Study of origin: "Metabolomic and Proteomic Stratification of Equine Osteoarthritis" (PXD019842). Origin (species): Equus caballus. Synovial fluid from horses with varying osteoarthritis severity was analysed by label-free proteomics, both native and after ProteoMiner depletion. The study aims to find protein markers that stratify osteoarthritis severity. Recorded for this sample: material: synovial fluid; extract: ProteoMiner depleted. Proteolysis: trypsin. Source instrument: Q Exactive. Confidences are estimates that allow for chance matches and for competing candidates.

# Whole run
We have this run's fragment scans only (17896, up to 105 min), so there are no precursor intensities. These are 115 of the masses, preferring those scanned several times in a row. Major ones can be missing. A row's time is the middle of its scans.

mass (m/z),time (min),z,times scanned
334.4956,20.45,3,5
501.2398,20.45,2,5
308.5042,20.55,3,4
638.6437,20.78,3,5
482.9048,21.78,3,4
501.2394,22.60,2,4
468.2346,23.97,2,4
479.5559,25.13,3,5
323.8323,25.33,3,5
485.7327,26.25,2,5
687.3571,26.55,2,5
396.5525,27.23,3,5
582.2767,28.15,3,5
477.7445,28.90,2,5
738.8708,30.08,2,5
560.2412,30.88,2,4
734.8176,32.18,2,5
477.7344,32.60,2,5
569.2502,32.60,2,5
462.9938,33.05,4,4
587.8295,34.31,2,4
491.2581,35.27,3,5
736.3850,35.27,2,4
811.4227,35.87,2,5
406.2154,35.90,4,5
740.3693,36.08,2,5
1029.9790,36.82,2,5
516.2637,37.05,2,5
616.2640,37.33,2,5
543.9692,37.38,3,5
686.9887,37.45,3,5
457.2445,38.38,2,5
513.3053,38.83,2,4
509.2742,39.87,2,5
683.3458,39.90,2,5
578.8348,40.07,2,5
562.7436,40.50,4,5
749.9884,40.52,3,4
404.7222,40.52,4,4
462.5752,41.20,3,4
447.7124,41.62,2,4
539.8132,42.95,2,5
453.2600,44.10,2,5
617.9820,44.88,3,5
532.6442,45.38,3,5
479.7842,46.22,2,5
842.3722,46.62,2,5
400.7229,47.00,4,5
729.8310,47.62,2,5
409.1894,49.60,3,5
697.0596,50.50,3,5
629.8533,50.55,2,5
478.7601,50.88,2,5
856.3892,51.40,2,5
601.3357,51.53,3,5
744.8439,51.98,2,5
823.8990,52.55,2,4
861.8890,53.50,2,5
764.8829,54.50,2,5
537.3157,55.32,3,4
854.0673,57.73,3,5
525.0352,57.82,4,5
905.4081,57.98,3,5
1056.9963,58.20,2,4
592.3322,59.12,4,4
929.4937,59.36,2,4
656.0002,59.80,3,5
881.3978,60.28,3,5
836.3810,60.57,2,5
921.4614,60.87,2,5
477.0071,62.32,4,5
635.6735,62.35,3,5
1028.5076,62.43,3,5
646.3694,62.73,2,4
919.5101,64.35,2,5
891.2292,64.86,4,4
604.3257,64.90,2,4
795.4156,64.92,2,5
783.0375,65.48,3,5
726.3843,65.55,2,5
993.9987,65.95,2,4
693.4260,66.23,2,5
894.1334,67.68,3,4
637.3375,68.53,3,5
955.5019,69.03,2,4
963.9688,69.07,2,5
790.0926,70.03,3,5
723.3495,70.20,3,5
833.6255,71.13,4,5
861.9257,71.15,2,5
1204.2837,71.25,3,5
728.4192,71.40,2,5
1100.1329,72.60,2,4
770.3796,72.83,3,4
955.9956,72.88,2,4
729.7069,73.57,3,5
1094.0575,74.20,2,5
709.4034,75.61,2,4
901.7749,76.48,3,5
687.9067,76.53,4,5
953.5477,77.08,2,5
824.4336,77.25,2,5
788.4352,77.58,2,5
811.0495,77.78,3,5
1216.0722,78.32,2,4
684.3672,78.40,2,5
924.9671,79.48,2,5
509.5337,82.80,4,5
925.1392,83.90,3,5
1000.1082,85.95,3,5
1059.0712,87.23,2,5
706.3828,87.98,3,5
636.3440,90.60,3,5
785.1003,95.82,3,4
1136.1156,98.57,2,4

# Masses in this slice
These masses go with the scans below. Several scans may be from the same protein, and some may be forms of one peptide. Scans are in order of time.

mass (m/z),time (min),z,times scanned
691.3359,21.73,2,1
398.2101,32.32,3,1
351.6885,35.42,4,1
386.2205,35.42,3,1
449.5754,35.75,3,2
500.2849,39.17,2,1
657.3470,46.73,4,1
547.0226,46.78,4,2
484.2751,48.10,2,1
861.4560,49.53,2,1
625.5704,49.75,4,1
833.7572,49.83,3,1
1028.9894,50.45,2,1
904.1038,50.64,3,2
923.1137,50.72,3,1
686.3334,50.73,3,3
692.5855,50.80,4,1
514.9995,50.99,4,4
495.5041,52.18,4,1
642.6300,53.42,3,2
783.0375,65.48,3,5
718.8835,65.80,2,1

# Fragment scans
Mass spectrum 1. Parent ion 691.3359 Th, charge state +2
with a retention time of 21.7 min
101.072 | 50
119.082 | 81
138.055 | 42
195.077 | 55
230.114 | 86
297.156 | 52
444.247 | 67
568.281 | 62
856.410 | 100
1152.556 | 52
Peak labels:
y8: 856.410
b2: 230.114
y4: 444.247
y11: 1152.556
int QPA: 297.156
immonium Q: 101.072
Proposed peptides: {"TQPAQPADEPAEK": 0.90}
Source protein: Proteasome subunit alpha type (PSMA1, F6WZW6)

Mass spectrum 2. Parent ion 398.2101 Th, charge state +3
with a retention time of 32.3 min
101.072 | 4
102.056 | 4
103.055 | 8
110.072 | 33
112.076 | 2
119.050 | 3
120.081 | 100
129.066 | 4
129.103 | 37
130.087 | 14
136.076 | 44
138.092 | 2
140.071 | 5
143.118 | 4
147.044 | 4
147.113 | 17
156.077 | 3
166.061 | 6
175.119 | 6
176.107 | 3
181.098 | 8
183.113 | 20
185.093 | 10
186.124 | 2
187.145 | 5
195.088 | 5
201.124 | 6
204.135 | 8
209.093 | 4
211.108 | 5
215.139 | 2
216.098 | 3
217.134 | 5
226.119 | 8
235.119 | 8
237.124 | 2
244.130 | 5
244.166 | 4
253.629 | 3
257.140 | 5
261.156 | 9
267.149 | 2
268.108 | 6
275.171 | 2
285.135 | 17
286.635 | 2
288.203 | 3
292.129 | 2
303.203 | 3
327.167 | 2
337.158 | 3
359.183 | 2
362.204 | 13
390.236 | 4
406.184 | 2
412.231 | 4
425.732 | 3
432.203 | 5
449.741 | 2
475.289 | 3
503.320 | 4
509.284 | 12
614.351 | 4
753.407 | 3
Peak labels:
immonium F: 120.081
y1-H2O: 129.103
immonium H: 110.072
y1: 147.113
y1-NH3: 130.087
y3: 362.204
y2: 261.156
b3: 432.203
y2-NH3: 244.130
immonium Q: 101.072
y4: 475.289
a2: 267.149
y8(2+): 449.741
Proposed peptides: {"FFHGQTLTNK": 0.99}
Source protein: Ceruloplasmin (CP, F6PQ46)

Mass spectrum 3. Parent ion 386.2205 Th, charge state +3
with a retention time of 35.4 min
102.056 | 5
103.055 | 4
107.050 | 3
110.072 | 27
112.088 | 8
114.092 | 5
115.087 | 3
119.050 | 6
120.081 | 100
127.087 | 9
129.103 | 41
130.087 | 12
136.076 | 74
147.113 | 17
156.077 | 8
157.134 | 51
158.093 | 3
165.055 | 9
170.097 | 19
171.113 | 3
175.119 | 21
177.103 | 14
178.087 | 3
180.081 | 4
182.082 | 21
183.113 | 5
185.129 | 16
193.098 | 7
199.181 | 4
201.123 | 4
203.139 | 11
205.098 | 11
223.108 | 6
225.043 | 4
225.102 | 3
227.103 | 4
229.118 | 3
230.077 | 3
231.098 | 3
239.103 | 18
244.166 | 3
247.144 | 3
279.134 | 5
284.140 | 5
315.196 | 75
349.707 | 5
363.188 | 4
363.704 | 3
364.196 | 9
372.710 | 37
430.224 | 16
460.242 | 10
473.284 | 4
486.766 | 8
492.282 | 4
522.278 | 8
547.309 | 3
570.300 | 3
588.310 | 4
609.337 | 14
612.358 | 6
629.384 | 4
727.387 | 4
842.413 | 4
Peak labels:
y6(2+): 315.196
a2: 157.134
y7(2+): 372.710
y1: 175.119
b2: 185.129
y8(2+): 430.224
y7-NH3(2+): 364.196
y9(2+): 486.766
immonium R-NH3: 112.088
y6-NH3: 612.358
y6: 629.384
y7-NH3: 727.387
y8-NH3: 842.413
int N(+0.98)GG: 230.077
y1-NH3: 158.093
Proposed peptides: {"LALDN(+0.98)GGLARR": 0.99}
Source protein: Inter-alpha-trypsin inhibitor heavy chain 4 (ITIH4, A0A3Q2H3F6)

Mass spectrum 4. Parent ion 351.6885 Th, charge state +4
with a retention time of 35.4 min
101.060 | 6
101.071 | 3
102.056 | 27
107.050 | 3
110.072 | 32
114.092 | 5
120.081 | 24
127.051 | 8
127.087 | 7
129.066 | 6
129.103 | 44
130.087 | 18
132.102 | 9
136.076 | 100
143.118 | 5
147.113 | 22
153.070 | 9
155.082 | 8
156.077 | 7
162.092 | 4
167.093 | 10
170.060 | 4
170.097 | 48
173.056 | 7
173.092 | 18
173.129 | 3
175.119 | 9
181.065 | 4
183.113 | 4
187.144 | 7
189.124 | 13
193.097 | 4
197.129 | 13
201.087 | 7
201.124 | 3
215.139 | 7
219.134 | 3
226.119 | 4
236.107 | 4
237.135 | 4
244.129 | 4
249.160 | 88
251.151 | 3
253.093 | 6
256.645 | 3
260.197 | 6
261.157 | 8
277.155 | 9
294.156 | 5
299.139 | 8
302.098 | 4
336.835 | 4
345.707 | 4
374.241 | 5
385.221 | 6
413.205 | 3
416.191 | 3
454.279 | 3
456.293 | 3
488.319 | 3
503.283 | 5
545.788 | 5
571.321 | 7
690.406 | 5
Peak labels:
y1-H2O: 129.103
immonium H: 110.072
immonium E: 102.056
y1: 147.113
y1-NH3: 130.087
a2: 173.092
b2: 201.087
y2: 260.197
y5: 690.406
y9(2+): 545.788
y5(2+): 345.707
y3: 454.279
Proposed peptides: {"AEIGDEVHVH(+57.02)LK": 0.70, "AEIGDEVH(+57.02)VHLK": 0.05, "another sequence or form": 0.25}
Too few site-determining ions to place the modification firmly.
Source protein: Ceruloplasmin (CP, F6PQ46), if the peptide is right

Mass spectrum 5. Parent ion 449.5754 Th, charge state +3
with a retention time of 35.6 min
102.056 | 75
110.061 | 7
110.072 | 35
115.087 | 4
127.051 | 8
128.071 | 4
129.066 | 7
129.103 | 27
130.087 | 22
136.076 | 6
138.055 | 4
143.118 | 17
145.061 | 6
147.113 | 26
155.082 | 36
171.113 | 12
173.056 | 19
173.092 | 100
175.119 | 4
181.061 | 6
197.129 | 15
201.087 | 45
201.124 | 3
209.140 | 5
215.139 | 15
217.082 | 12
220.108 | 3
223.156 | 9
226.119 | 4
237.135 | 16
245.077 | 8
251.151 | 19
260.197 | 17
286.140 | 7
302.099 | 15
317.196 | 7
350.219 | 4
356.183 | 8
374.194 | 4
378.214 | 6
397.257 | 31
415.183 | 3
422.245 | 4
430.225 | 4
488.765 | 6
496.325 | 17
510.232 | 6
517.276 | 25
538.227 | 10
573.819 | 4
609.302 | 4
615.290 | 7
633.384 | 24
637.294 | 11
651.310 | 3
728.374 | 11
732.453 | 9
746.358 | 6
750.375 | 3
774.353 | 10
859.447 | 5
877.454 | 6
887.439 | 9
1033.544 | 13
Peak labels:
a2: 173.092
immonium E: 102.056
b2: 201.087
immonium H: 110.072
y3: 397.257
y1-H2O: 129.103
y1: 147.113
y9(2+): 517.276
y5: 633.384
y1-NH3: 130.087
int HL: 251.151
int GD: 173.056
y2: 260.197
y4: 496.325
int IG-CO: 143.118
int VH: 237.135
int GDE: 302.099
y9: 1033.544
int IG: 171.113
int DE-CO: 217.082
int HL-CO: 223.156
y6: 732.453
int DE: 245.077
y5(2+): 317.196
int IGD: 286.140
y8(2+): 488.765
int GD-CO: 145.061
int VH-CO: 209.140
int VHL: 350.219
y10(2+): 573.819
y7-H2O(2+): 422.245
int HVH: 374.194
int EIGD: 415.183
Proposed peptides: {"AEIGDEVHVHLK": 0.99}
Source protein: Ceruloplasmin (CP, F6PQ46)

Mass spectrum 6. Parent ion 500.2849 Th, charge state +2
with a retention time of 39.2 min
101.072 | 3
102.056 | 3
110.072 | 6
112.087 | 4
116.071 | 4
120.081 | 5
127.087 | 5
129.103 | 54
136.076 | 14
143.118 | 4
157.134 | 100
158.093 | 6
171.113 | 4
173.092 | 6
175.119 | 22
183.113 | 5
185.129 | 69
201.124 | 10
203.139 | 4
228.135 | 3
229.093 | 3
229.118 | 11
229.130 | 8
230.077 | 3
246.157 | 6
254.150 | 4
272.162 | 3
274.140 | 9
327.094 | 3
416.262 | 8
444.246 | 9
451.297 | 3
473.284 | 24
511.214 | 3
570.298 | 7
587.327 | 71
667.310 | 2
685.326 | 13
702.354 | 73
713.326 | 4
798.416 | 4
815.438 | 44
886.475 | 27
Peak labels:
a2: 157.134
y7: 702.354
y6: 587.327
b2: 185.129
y8: 815.438
y9: 886.475
y5: 473.284
y1: 175.119
y7-NH3: 685.326
int LD: 229.118
int LD-CO: 201.124
y4: 416.262
y2-NH3: 229.130
y6-NH3: 570.298
y1-NH3: 158.093
y2: 246.157
immonium R-NH3: 112.087
int GL-CO: 143.118
y8-NH3: 798.416
int GL: 171.113
int GGL: 228.135
int NGG: 229.093
int DN: 230.077
Proposed peptides: {"LALDNGGLAR": 0.99}
Source protein: Inter-alpha-trypsin inhibitor heavy chain 4 (ITIH4, A0A3Q2H3F6)

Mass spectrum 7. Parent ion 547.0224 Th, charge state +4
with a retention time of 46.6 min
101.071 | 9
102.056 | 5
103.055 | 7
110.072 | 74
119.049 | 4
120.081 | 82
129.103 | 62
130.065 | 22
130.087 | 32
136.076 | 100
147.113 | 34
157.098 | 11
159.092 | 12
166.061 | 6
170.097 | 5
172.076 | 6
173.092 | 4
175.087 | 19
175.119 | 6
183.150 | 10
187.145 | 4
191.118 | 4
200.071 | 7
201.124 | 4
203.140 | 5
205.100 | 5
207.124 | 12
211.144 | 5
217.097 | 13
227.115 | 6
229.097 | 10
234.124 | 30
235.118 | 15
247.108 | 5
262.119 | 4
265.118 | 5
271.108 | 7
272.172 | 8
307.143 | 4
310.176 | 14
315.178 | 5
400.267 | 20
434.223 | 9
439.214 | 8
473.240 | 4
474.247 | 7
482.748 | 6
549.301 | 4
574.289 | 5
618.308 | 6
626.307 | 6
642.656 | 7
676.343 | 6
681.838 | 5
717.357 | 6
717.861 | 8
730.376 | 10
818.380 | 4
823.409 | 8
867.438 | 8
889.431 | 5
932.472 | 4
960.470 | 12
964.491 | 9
Peak labels:
immonium Y: 136.076
immonium F: 120.081
immonium H: 110.072
y1-H2O: 129.103
y1: 147.113
y1-NH3: 130.087
a2: 234.124
int HP: 235.118
y2: 310.176
int HP-CO: 207.124
int GV: 157.098
y6: 730.376
y7(2+): 434.223
y8: 964.491
y7: 867.438
y15(3+): 618.308
y8(2+): 482.748
int YT: 265.118
int YT-H2O: 247.108
y4: 574.289
int ASR: 315.178
int VT: 201.124
b2: 262.119
y3: 473.240
Proposed peptides: {"NFASRPYTFHPHGVTYYK": 0.99}
Source protein: Ceruloplasmin (CP, F6PQ46)

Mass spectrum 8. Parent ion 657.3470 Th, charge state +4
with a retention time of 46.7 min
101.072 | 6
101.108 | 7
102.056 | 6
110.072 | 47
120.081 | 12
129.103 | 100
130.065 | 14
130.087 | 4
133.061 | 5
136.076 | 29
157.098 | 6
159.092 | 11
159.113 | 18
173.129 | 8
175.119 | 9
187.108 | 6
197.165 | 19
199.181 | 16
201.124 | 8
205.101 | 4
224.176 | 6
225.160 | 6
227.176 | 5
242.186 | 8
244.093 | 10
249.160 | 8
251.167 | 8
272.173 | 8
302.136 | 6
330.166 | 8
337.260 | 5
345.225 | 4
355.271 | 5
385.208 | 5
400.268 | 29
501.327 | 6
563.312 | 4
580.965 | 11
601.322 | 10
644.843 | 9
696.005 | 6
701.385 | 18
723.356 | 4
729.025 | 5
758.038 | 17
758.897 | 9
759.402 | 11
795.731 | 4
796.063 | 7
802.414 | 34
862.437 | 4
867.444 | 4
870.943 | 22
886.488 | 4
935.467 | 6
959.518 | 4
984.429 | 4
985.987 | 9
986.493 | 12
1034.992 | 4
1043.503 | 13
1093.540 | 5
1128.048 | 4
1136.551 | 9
Peak labels:
immonium H: 110.072
y14(2+): 802.414
immonium Y: 136.076
y15(2+): 870.943
int SV-CO: 159.113
y12(2+): 701.385
y20(3+): 758.038
int LI-CO: 199.181
y18(2+): 1043.503
y17(2+) isotope: 986.493
y15(3+): 580.965
y13(2+) isotope: 759.402
y11(2+): 644.843
y1: 175.119
y20(2+): 1136.551
y13(2+): 758.897
y17(2+): 985.987
b2: 242.186
int IS: 201.124
y4(2+): 251.167
int IS-CO: 173.129
y21(3+) isotope: 796.063
a1: 101.108
int SVD: 302.136
y4: 501.327
b2-NH3: 225.160
int SV: 187.108
y18(3+): 696.005
immonium Q: 101.072
y16(2+): 935.467
b2-H2O: 224.176
immonium E: 102.056
b3-H2O: 337.260
int LI: 227.176
b3: 355.271
y19(3+): 729.025
y10(2+): 563.312
y15-NH3(2+): 862.437
y8-NH3: 867.444
y3: 345.225
y20-NH3(2+): 1128.048
b8: 886.488
y21(3+): 795.731
y18-NH3(2+): 1034.992
Proposed peptides: {"KLISVDTEHSDIYLQNGPDRIGR": 0.99}
Source protein: Ceruloplasmin (CP, F6PQ46)

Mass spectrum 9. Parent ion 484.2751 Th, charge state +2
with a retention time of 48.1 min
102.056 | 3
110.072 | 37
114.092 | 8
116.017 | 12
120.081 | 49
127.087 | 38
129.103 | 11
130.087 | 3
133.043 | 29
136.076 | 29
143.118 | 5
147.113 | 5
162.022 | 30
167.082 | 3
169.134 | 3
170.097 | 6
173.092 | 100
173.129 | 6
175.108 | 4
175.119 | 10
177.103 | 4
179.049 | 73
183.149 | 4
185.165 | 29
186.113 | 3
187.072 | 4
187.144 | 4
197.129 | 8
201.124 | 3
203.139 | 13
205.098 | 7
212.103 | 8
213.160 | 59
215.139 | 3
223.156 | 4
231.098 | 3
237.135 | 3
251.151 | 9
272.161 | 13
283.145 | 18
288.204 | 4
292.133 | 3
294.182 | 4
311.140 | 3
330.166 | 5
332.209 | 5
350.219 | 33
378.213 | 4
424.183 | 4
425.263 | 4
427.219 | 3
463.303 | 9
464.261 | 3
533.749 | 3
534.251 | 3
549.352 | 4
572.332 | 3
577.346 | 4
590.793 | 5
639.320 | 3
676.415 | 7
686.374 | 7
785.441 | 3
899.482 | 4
Peak labels:
y1: 179.049
b2: 213.160
immonium H: 110.072
b3: 350.219
immonium C(cam): 133.043
a2: 185.165
b4: 463.303
b7: 676.415
b3-H2O: 332.209
y2: 292.133
Proposed peptides: {"IVHLVGGLC(+57.02)": 0.98}
Source protein: Serpin family A member 3 (SERPINA3, F6ZLR1)

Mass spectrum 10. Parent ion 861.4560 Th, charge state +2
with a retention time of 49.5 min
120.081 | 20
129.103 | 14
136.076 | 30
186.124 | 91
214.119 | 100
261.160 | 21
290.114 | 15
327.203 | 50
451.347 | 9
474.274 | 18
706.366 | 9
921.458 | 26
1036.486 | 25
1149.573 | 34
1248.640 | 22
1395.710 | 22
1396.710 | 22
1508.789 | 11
Peak labels:
b2: 214.119
a2: 186.124
b3: 327.203
y11: 1149.573
y9: 921.458
y10: 1036.486
y13 isotope: 1396.710
y12: 1248.640
y13: 1395.710
int IF: 261.160
immonium F: 120.081
b4: 474.274
y1-H2O: 129.103
y14: 1508.789
y7: 706.366
Proposed peptides: {"NVIFVIDQSGSMAGRK": 0.90}
Source protein: Inter-alpha-trypsin inhibitor heavy chain 4 (ITIH4, A0A3Q2H3F6)

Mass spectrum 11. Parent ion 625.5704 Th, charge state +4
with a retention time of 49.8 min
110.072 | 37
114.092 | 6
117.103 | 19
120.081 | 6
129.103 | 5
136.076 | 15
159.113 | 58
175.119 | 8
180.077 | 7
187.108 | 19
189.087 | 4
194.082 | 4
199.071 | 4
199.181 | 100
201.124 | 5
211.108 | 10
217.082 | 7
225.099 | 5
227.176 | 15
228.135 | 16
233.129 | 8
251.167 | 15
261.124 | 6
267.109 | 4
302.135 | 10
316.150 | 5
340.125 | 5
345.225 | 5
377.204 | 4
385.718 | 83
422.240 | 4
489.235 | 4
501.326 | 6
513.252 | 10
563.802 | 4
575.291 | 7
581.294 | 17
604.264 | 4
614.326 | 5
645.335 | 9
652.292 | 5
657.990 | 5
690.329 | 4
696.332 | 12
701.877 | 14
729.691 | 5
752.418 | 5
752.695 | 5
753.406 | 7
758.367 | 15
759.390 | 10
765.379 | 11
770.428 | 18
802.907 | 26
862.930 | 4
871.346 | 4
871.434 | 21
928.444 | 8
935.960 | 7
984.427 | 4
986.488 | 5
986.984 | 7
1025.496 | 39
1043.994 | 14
Compared with scan 8, this peptide measures about 127.11 Da lighter. Shared peaks include that scan's y1, y3, y4 and y4(2+).
Peak labels:
a2: 199.181
y7(2+): 385.718
int SV-CO: 159.113
immonium H: 110.072
y14(2+): 802.907
y15(2+): 871.434
int SV: 187.108
y7: 770.428
y15(3+): 581.294
y4(2+): 251.167
b2: 227.176
immonium Y: 136.076
y20(3+): 758.367
y12(2+): 701.877
y18(2+): 1043.994
y18(3+): 696.332
int SVD: 302.135
y13(2+): 759.390
y11(2+): 645.335
y1: 175.119
y17(2+) isotope: 986.984
int DT: 217.082
y7-NH3: 753.406
y16(2+): 935.960
y4: 501.326
y17(3+): 657.990
y3: 345.225
y17(2+): 986.488
int HS: 225.099
int IS: 201.124
int VDT: 316.150
y7-H2O: 752.418
int HSD: 340.125
y15-NH3(2+): 862.930
y7-NH3(2+): 377.204
int EH: 267.109
y10(2+): 563.802
int DT-H2O: 199.071
int DT-CO: 189.087
Proposed peptides: {"LISVDTEHSDIYLQN(+0.98)GPDRIGR": 0.98}
Source protein: Ceruloplasmin (CP, F6PQ46)

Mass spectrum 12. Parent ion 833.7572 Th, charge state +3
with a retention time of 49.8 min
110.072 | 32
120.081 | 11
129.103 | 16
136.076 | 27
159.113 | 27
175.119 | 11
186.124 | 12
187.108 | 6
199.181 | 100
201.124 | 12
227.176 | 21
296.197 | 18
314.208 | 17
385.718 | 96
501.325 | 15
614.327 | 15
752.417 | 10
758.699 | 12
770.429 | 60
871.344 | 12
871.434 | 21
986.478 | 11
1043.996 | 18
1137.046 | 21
The same neutral mass as scan 11, at another charge and at about the same time. Recurring here: scan 11's b2, y1, y4, y7, y7(2+), y15(2+), y17(2+) and y18(2+).
Peak labels:
a2: 199.181
y7(2+): 385.718
y7: 770.429
immonium H: 110.072
immonium Y: 136.076
int SV-CO: 159.113
y20(2+): 1137.046
y15(2+): 871.434
b2: 227.176
b3-H2O: 296.197
y18(2+): 1043.996
b3: 314.208
y4: 501.325
int IS: 201.124
y1: 175.119
y17(2+): 986.478
y7-H2O: 752.417
int SV: 187.108
Proposed peptides: {"LISVDTEHSDIYLQN(+0.98)GPDRIGR": 0.90}
Source protein: Ceruloplasmin (CP, F6PQ46)

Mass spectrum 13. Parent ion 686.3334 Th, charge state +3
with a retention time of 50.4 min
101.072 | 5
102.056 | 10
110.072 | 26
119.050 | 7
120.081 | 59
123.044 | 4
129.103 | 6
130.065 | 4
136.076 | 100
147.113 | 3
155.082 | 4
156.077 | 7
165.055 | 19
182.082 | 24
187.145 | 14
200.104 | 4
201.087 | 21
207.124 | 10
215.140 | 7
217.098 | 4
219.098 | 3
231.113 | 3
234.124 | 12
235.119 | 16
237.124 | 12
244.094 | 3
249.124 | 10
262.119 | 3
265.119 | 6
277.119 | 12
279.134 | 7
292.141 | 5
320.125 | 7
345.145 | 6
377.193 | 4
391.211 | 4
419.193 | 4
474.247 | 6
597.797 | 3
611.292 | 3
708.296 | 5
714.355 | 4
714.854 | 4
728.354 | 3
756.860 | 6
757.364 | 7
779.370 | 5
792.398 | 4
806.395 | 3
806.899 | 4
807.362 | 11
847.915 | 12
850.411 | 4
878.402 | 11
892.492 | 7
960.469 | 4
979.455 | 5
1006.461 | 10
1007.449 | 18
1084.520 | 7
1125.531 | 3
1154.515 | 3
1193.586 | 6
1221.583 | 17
Peak labels:
immonium Y: 136.076
immonium F: 120.081
immonium H: 110.072
y1: 182.082
b10: 1221.583
int HP: 235.119
a2: 234.124
int YT-CO: 237.124
b15-H2O(2+): 847.915
int HP-CO: 207.124
int TF: 249.124
b9: 1084.520
b13(2+) isotope: 757.364
a10: 1193.586
b13(2+): 756.860
y2: 345.145
int YT: 265.119
int PHG: 292.141
int PHGV: 391.211
b14(2+) isotope: 806.899
int TF-H2O: 231.113
b2: 262.119
b12(2+): 728.354
b14(2+): 806.395
b10(2+): 611.292
Proposed peptides: {"NFASRPYTFHPHGVTYY": 0.90}
Source protein: Ceruloplasmin (CP, F6PQ46)

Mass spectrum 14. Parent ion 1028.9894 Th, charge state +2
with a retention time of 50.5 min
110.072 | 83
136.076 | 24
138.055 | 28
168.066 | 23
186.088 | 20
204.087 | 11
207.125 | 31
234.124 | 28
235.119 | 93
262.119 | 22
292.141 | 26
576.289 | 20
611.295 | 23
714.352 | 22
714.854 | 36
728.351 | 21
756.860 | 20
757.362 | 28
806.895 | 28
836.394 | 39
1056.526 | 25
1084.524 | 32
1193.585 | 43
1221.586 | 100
The same neutral mass as scan 13, in a different charge state and at about the same time. Recurring here: scan 13's b2, b9, b10, b10(2+), b12(2+) and b13(2+).
Peak labels:
b10: 1221.586
int HP: 235.119
immonium H: 110.072
a10: 1193.585
b9: 1084.524
int HP-CO: 207.125
a2: 234.124
b13(2+) isotope: 757.362
int PHG: 292.141
a9: 1056.526
immonium Y: 136.076
b10(2+): 611.295
b2: 262.119
b12(2+): 728.351
b13(2+): 756.860
b5: 576.289
Proposed peptides: {"NFASRPYTFHPHGVTYY": 0.65, "NFASRPTYFHPHGVTYY": 0.20}
The peaks leave doubt about the order of one residue pair.
Source protein: Ceruloplasmin (CP, F6PQ46), if the peptide is right

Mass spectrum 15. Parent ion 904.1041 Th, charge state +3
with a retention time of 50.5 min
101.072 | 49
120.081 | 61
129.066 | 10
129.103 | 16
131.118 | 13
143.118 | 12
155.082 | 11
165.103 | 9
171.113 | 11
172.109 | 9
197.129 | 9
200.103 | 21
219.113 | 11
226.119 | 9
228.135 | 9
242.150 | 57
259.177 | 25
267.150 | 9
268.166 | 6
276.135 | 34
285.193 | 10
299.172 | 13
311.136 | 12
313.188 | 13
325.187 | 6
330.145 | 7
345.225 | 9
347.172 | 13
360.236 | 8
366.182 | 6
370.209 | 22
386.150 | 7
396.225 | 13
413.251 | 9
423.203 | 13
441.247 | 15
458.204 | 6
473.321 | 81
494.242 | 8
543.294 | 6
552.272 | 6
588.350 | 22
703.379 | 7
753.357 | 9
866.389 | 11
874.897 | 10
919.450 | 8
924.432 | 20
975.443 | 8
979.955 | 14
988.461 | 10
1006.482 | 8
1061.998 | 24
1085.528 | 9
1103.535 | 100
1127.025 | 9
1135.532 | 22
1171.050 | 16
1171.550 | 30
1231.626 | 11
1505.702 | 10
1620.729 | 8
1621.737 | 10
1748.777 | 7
Peak labels:
y10: 1103.535
y4: 473.321
immonium F: 120.081
b3: 242.150
a2: 101.072
int FQ: 276.135
y20(2+) isotope: 1171.550
y5: 588.350
y19(2+): 1135.532
b4: 370.209
int QA: 200.103
y16(2+): 924.432
y1-H2O: 129.103
y20(2+): 1171.050
b5: 441.247
y17-NH3(2+): 979.955
int GLQ: 299.172
int QAF: 347.172
int FFQ: 423.203
int LQA: 313.188
int GL-CO: 143.118
int GL: 171.113
y15-NH3(2+): 866.389
int AF: 219.113
y11: 1231.626
y13: 1505.702
y17(2+): 988.461
y14 isotope: 1621.737
b2: 129.066
y15(2+): 874.897
a5: 413.251
y10-H2O: 1085.528
int QV: 228.135
y3-NH3(2+): 172.109
y19-NH3(2+): 1127.025
y13(2+): 753.357
y3: 360.236
y9: 1006.482
y14: 1620.729
int QAFF: 494.242
y8: 919.450
y6: 703.379
y15: 1748.777
y10(2+): 552.272
int AFF: 366.182
Proposed peptides: {"AGLQAFFQVQDC(+57.02)NKPSSEDDIRGK": 0.99}
Source protein: Ceruloplasmin (CP, F6PQ46)

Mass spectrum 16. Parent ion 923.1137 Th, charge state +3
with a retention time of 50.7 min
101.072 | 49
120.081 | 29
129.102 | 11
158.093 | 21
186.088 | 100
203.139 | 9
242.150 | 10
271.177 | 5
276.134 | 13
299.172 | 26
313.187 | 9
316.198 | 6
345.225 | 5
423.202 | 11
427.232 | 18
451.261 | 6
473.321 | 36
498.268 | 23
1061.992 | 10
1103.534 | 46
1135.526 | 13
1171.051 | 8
Peak labels:
b2: 186.088
a1: 101.072
y10: 1103.534
y4: 473.321
immonium F: 120.081
b3: 299.172
b5: 498.268
a2: 158.093
b4: 427.232
int FQ: 276.134
y19(2+): 1135.526
int FFQ: 423.202
y1-H2O: 129.102
int LQ: 242.150
y18(2+): 1061.992
int LQA: 313.187
y20(2+): 1171.051
a3: 271.177
Proposed peptides: {"(+57.02)-AGLQAFFQVQDC(+57.02)NKPSSEDDIRGK": 0.40, "another sequence or form": 0.60}
Source protein: Ceruloplasmin (CP, F6PQ46), if the peptide is right

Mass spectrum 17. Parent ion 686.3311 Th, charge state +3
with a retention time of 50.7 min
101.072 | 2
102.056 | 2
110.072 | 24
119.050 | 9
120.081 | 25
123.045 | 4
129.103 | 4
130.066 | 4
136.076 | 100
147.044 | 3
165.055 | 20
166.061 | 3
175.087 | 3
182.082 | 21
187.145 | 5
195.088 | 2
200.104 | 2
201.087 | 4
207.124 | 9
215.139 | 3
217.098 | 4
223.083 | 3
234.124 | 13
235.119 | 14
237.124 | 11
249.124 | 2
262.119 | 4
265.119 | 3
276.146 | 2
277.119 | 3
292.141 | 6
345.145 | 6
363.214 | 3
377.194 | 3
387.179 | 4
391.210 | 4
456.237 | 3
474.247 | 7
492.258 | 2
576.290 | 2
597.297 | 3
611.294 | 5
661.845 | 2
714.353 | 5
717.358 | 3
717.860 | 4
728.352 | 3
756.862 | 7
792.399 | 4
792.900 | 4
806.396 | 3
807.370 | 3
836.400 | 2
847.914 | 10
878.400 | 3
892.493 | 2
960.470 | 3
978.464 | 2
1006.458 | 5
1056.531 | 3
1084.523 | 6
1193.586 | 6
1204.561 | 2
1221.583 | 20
Same precursor as scan 13 and at about the same time. The peaks in common include scan 13's b9, b10, b10(2+), b12(2+), b13(2+), b14(2+), y1 and y2.
Peak labels:
immonium Y: 136.076
immonium F: 120.081
immonium H: 110.072
y1: 182.082
b10: 1221.583
int HP: 235.119
a2: 234.124
int YT-CO: 237.124
b15-H2O(2+): 847.914
int HP-CO: 207.124
b13(2+): 756.862
b9: 1084.523
y2: 345.145
a10: 1193.586
int PHG: 292.141
b10(2+): 611.294
int PHGV: 391.210
b2: 262.119
int YT: 265.119
b12(2+): 728.352
b14(2+): 806.396
a9: 1056.531
b5: 576.290
int HG: 195.088
b7: 836.400
b10-NH3: 1204.561
int TF: 249.124
int PHGVT: 492.258
Proposed peptides: {"NFASRPYTFHPHGVTYY": 0.99}
Source protein: Ceruloplasmin (CP, F6PQ46)

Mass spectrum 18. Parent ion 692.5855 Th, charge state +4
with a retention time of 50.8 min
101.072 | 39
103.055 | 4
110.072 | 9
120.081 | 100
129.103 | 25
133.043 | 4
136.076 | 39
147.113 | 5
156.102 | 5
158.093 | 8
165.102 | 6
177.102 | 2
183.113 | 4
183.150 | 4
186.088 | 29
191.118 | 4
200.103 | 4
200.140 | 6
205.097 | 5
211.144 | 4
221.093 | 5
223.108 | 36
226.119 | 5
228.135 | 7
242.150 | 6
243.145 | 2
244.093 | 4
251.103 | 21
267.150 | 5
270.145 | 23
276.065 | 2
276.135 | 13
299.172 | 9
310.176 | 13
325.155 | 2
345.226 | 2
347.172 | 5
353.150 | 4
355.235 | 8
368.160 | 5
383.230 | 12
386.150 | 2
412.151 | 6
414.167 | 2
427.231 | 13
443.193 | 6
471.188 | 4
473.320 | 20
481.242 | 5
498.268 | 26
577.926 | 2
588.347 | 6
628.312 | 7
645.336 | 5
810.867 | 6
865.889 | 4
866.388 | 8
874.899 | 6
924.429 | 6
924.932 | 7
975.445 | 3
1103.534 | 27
Against scan 15, this peptide measures about 57.02 Da heavier. Recurring here: scan 15's y4, y5, y10, y15(2+) and y16(2+). Shifted by that mass: that scan's b2 to 186.088, b3 to 299.172, b4 to 427.231, b5 to 498.268.
Peak labels:
immonium F: 120.081
a1: 101.072
b2: 186.088
y10: 1103.534
b5: 498.268
y1-H2O: 129.103
y4: 473.320
int FQ: 276.135
b4: 427.231
b3: 299.172
y15-NH3(2+): 866.388
a2: 158.093
b16(2+): 924.932
int QV: 228.135
b6-NH3: 628.312
int LQ: 242.150
y15(2+): 874.899
int QV-CO: 200.140
y16(2+): 924.429
y5: 588.347
y14(2+): 810.867
b6: 645.336
y1: 147.113
b5-NH3: 481.242
int QAF: 347.172
immonium C(cam): 133.043
int QA: 200.103
y15-H2O(2+): 865.889
int QD: 244.093
int NK: 243.145
int DC(+57.02): 276.065
Proposed peptides: {"(+57.02)-AGLQAFFQVQDC(+57.02)NKPSSEDDIRGK": 0.70, "another sequence or form": 0.30}
Source protein: Ceruloplasmin (CP, F6PQ46), if the peptide is right

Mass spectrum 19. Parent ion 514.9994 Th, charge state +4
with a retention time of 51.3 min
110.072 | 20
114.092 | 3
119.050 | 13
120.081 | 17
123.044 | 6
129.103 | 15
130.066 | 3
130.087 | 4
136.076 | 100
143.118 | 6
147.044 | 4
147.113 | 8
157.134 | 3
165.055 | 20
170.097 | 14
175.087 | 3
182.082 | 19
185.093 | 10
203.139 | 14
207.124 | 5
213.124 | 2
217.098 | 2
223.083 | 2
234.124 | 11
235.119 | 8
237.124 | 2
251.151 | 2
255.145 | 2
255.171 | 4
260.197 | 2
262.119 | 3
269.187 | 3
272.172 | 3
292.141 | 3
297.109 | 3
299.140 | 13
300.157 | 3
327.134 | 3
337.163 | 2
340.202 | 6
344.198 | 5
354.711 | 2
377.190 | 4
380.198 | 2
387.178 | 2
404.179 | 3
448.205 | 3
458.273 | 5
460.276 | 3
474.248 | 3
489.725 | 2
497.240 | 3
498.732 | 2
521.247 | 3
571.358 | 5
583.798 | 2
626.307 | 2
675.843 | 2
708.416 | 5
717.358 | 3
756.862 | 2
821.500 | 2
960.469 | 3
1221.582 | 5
Peak labels:
immonium Y: 136.076
immonium H: 110.072
y1: 182.082
immonium F: 120.081
a2: 234.124
int HP: 235.119
b10: 1221.582
int HP-CO: 207.124
int PHG: 292.141
y2-H2O: 327.134
b2: 262.119
b13(2+): 756.862
Proposed peptides: {"NFASRPYTFHPHGVTYY": 0.45, "another sequence or form": 0.55}
Source protein: Ceruloplasmin (CP, F6PQ46), if the peptide is right

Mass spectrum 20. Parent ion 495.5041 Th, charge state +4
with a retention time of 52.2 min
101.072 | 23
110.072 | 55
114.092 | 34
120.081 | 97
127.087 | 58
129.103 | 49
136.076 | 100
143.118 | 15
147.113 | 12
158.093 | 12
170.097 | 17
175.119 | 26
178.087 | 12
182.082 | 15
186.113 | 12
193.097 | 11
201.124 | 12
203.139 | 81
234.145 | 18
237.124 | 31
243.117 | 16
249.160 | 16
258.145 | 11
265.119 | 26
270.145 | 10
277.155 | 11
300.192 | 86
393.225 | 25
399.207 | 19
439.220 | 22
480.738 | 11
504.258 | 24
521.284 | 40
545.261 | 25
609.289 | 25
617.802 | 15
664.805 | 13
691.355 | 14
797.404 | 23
Peak labels:
immonium Y: 136.076
immonium F: 120.081
immonium H: 110.072
y4: 521.284
y1: 175.119
y3: 393.225
b9(2+): 609.289
b8(2+): 545.261
y4-NH3: 504.258
b6: 797.404
immonium Q: 101.072
b6(2+): 399.207
b10-NH3(2+): 664.805
y1-NH3: 158.093
b7(2+): 480.738
Proposed peptides: {"NFRIEHYEQQIQAFR": 0.99}
Source protein: Complement component C9 (C9, P48770)

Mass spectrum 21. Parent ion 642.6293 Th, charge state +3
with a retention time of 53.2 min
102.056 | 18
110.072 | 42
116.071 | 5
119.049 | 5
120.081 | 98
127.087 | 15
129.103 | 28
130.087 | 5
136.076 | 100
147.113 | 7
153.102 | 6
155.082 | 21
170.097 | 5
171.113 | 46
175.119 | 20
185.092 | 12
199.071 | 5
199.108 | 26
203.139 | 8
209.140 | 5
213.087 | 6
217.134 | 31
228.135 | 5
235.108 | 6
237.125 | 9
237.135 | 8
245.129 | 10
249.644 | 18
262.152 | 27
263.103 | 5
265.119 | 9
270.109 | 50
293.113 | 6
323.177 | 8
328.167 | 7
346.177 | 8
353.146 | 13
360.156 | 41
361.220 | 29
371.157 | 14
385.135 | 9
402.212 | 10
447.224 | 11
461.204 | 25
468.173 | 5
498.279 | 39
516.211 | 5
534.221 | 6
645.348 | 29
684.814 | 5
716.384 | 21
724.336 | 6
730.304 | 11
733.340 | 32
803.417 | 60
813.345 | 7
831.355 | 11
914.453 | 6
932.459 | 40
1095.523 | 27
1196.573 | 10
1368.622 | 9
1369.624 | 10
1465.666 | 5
Peak labels:
immonium Y: 136.076
immonium F: 120.081
y7: 803.417
int DPG: 270.109
a2: 171.113
immonium H: 110.072
int PFD: 360.156
y8: 932.459
y4: 498.279
y13(2+): 733.340
int PF-CO: 217.134
y5: 645.348
y3: 361.220
y2: 262.152
y9: 1095.523
b2: 199.108
b4: 461.204
y6: 716.384
int PG: 155.082
y1: 175.119
immonium E: 102.056
y4(2+): 249.644
int PG-CO: 127.087
int PGDT: 371.157
int DP-CO: 185.092
b7: 730.304
b8: 831.355
int PF: 245.129
y10: 1196.573
y12 isotope: 1369.624
y7(2+): 402.212
int TY-CO: 237.125
int TY: 265.119
y12: 1368.622
int DPGD: 385.135
int HV: 237.135
b3: 346.177
y5(2+): 323.177
b3-H2O: 328.167
b8-H2O: 813.345
y8-H2O: 914.453
int YE: 293.113
y13-H2O(2+): 724.336
int DP: 213.087
int FD-CO: 235.108
int PGDTY: 534.221
y12(2+): 684.814
y13: 1465.666
int HV-CO: 209.140
int FD: 263.103
Proposed peptides: {"TPFDPGDTYESAFHVSR": 0.99}
Source protein: Serpin family A member 3 (SERPINA3, F6ZLR1)

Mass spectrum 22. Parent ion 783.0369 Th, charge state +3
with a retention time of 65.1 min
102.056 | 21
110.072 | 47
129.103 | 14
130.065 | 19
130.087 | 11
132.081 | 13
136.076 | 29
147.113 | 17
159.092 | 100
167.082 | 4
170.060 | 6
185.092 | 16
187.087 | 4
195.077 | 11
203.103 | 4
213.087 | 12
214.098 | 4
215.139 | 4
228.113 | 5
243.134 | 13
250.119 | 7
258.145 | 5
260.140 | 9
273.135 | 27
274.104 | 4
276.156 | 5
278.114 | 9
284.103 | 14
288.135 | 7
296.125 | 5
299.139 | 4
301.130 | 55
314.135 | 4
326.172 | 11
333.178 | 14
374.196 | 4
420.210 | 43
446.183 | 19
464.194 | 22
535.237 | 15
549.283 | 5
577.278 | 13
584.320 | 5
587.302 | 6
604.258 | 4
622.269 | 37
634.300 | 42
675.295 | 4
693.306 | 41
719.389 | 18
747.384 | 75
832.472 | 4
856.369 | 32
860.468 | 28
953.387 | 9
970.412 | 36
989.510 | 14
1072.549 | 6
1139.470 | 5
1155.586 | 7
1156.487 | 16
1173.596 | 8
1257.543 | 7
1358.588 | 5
Peak labels:
immonium W: 159.092
b6: 747.384
b2: 301.130
immonium H: 110.072
y4: 420.210
b5: 634.300
y7: 693.306
y6: 622.269
y9: 970.412
y8: 856.369
immonium Y: 136.076
b7: 860.468
a2: 273.135
b3: 464.194
immonium E: 102.056
b3-H2O: 446.183
a6: 719.389
y1: 147.113
y10: 1156.487
int TT-H2O: 185.092
y5: 535.237
y3: 333.178
y1-H2O: 129.103
b8: 989.510
b4: 577.278
int IE: 243.134
y1-NH3: 130.087
int NY: 278.114
int TW-CO: 260.140
y9-NH3: 953.387
b10-H2O: 1173.596
int TW: 288.135
int NY-CO: 250.119
y11: 1257.543
b9-H2O: 1072.549
b10-H2O(2+): 587.302
y10-NH3: 1139.470
y2: 276.156
a4: 549.283
y2-H2O: 258.145
y12: 1358.588
a7: 832.472
y7-H2O: 675.295
int IE-CO: 215.139
int ASD: 274.104
int TT: 203.103
b6(2+): 374.196
y6-H2O: 604.258
Proposed peptides: {"HYYIGIIETTWNYASDSGEK": 0.99}
Source protein: Ceruloplasmin (CP, F6PQ46)

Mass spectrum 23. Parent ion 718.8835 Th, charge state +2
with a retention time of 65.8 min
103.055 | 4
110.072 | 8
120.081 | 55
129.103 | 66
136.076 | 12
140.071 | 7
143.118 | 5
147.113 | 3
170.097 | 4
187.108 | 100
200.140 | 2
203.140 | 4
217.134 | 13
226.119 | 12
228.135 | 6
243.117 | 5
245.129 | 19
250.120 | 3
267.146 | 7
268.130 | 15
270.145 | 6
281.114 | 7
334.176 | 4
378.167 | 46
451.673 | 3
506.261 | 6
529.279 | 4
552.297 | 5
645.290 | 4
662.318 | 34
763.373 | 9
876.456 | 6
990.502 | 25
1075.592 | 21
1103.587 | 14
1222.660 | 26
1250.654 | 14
Peak labels:
y2: 187.108
immonium F: 120.081
a10: 1222.660
b8: 990.502
a9: 1075.592
int FP: 245.129
b9: 1103.587
b10: 1250.654
int FP-CO: 217.134
immonium Y: 136.076
b6: 763.373
int IN: 228.135
b7: 876.456
b9(2+): 552.297
y3: 334.176
a2: 250.120
int IN-CO: 200.140
Proposed peptides: {"NYRIDTINLFPA": 0.99}
Source protein: Ceruloplasmin (CP, F6PQ46)

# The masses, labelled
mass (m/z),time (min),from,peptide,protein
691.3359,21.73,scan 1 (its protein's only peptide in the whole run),TQPAQPADEPAEK,PSMA1 (rests on one peptide)
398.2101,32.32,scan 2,FFHGQTLTNK,Ceruloplasmin (F6PQ46)
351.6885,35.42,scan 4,AEIGDEVHVH(+57.02)LK (uncertain),"Ceruloplasmin (F6PQ46), if the peptide is right"
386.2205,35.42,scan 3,LALDN(+0.98)GGLARR,ITIH4
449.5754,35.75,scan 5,AEIGDEVHVHLK,Ceruloplasmin (F6PQ46)
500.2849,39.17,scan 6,LALDNGGLAR,ITIH4
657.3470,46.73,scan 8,KLISVDTEHSDIYLQNGPDRIGR,Ceruloplasmin (F6PQ46)
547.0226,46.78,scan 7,NFASRPYTFHPHGVTYYK,Ceruloplasmin (F6PQ46)
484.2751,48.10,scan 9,IVHLVGGLC(+57.02),SERPINA3
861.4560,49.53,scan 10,NVIFVIDQSGSMAGRK,ITIH4
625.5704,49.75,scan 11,LISVDTEHSDIYLQN(+0.98)GPDRIGR,Ceruloplasmin (F6PQ46)
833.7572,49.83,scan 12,LISVDTEHSDIYLQN(+0.98)GPDRIGR,Ceruloplasmin (F6PQ46)
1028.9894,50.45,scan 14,NFASRPYTFHPHGVTYY (uncertain),"Ceruloplasmin (F6PQ46), if the peptide is right"
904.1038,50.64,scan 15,AGLQAFFQVQDC(+57.02)NKPSSEDDIRGK,Ceruloplasmin (F6PQ46)
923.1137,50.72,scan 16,(+57.02)-AGLQAFFQVQDC(+57.02)NKPSSEDDIRGK (only a guess),"Ceruloplasmin (F6PQ46), if the peptide is right"
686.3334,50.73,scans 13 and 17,NFASRPYTFHPHGVTYY,Ceruloplasmin (F6PQ46)
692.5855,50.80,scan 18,(+57.02)-AGLQAFFQVQDC(+57.02)NKPSSEDDIRGK (uncertain),"Ceruloplasmin (F6PQ46), if the peptide is right"
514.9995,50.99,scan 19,NFASRPYTFHPHGVTYY (only a guess),"Ceruloplasmin (F6PQ46), if the peptide is right"
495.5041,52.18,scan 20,NFRIEHYEQQIQAFR,C9
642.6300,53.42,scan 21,TPFDPGDTYESAFHVSR,SERPINA3
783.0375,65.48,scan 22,HYYIGIIETTWNYASDSGEK,Ceruloplasmin (F6PQ46)
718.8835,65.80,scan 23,NYRIDTINLFPA,Ceruloplasmin (F6PQ46)

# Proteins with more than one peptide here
- Scans 2, 5, 7, 8, 11, 12, 13, 15, 17, 22 and 23: 9 peptides of Ceruloplasmin (CP, F6PQ46). These scans cover residues 22-64, 98-127, 297-318 and 345-368 of its 1066 residues. Scans 4, 14, 16, 18 and 19 may belong here too.
- Scans 3, 6 and 10: 3 peptides of Inter-alpha-trypsin inhibitor heavy chain 4 (ITIH4, A0A3Q2H3F6). These scans cover residues 350-365 and 505-515 of its 984 residues.
- Scans 9 and 21: 2 peptides of Serpin family A member 3 (SERPINA3, F6ZLR1). These scans cover residues 242-250 and 269-285 of its 474 residues.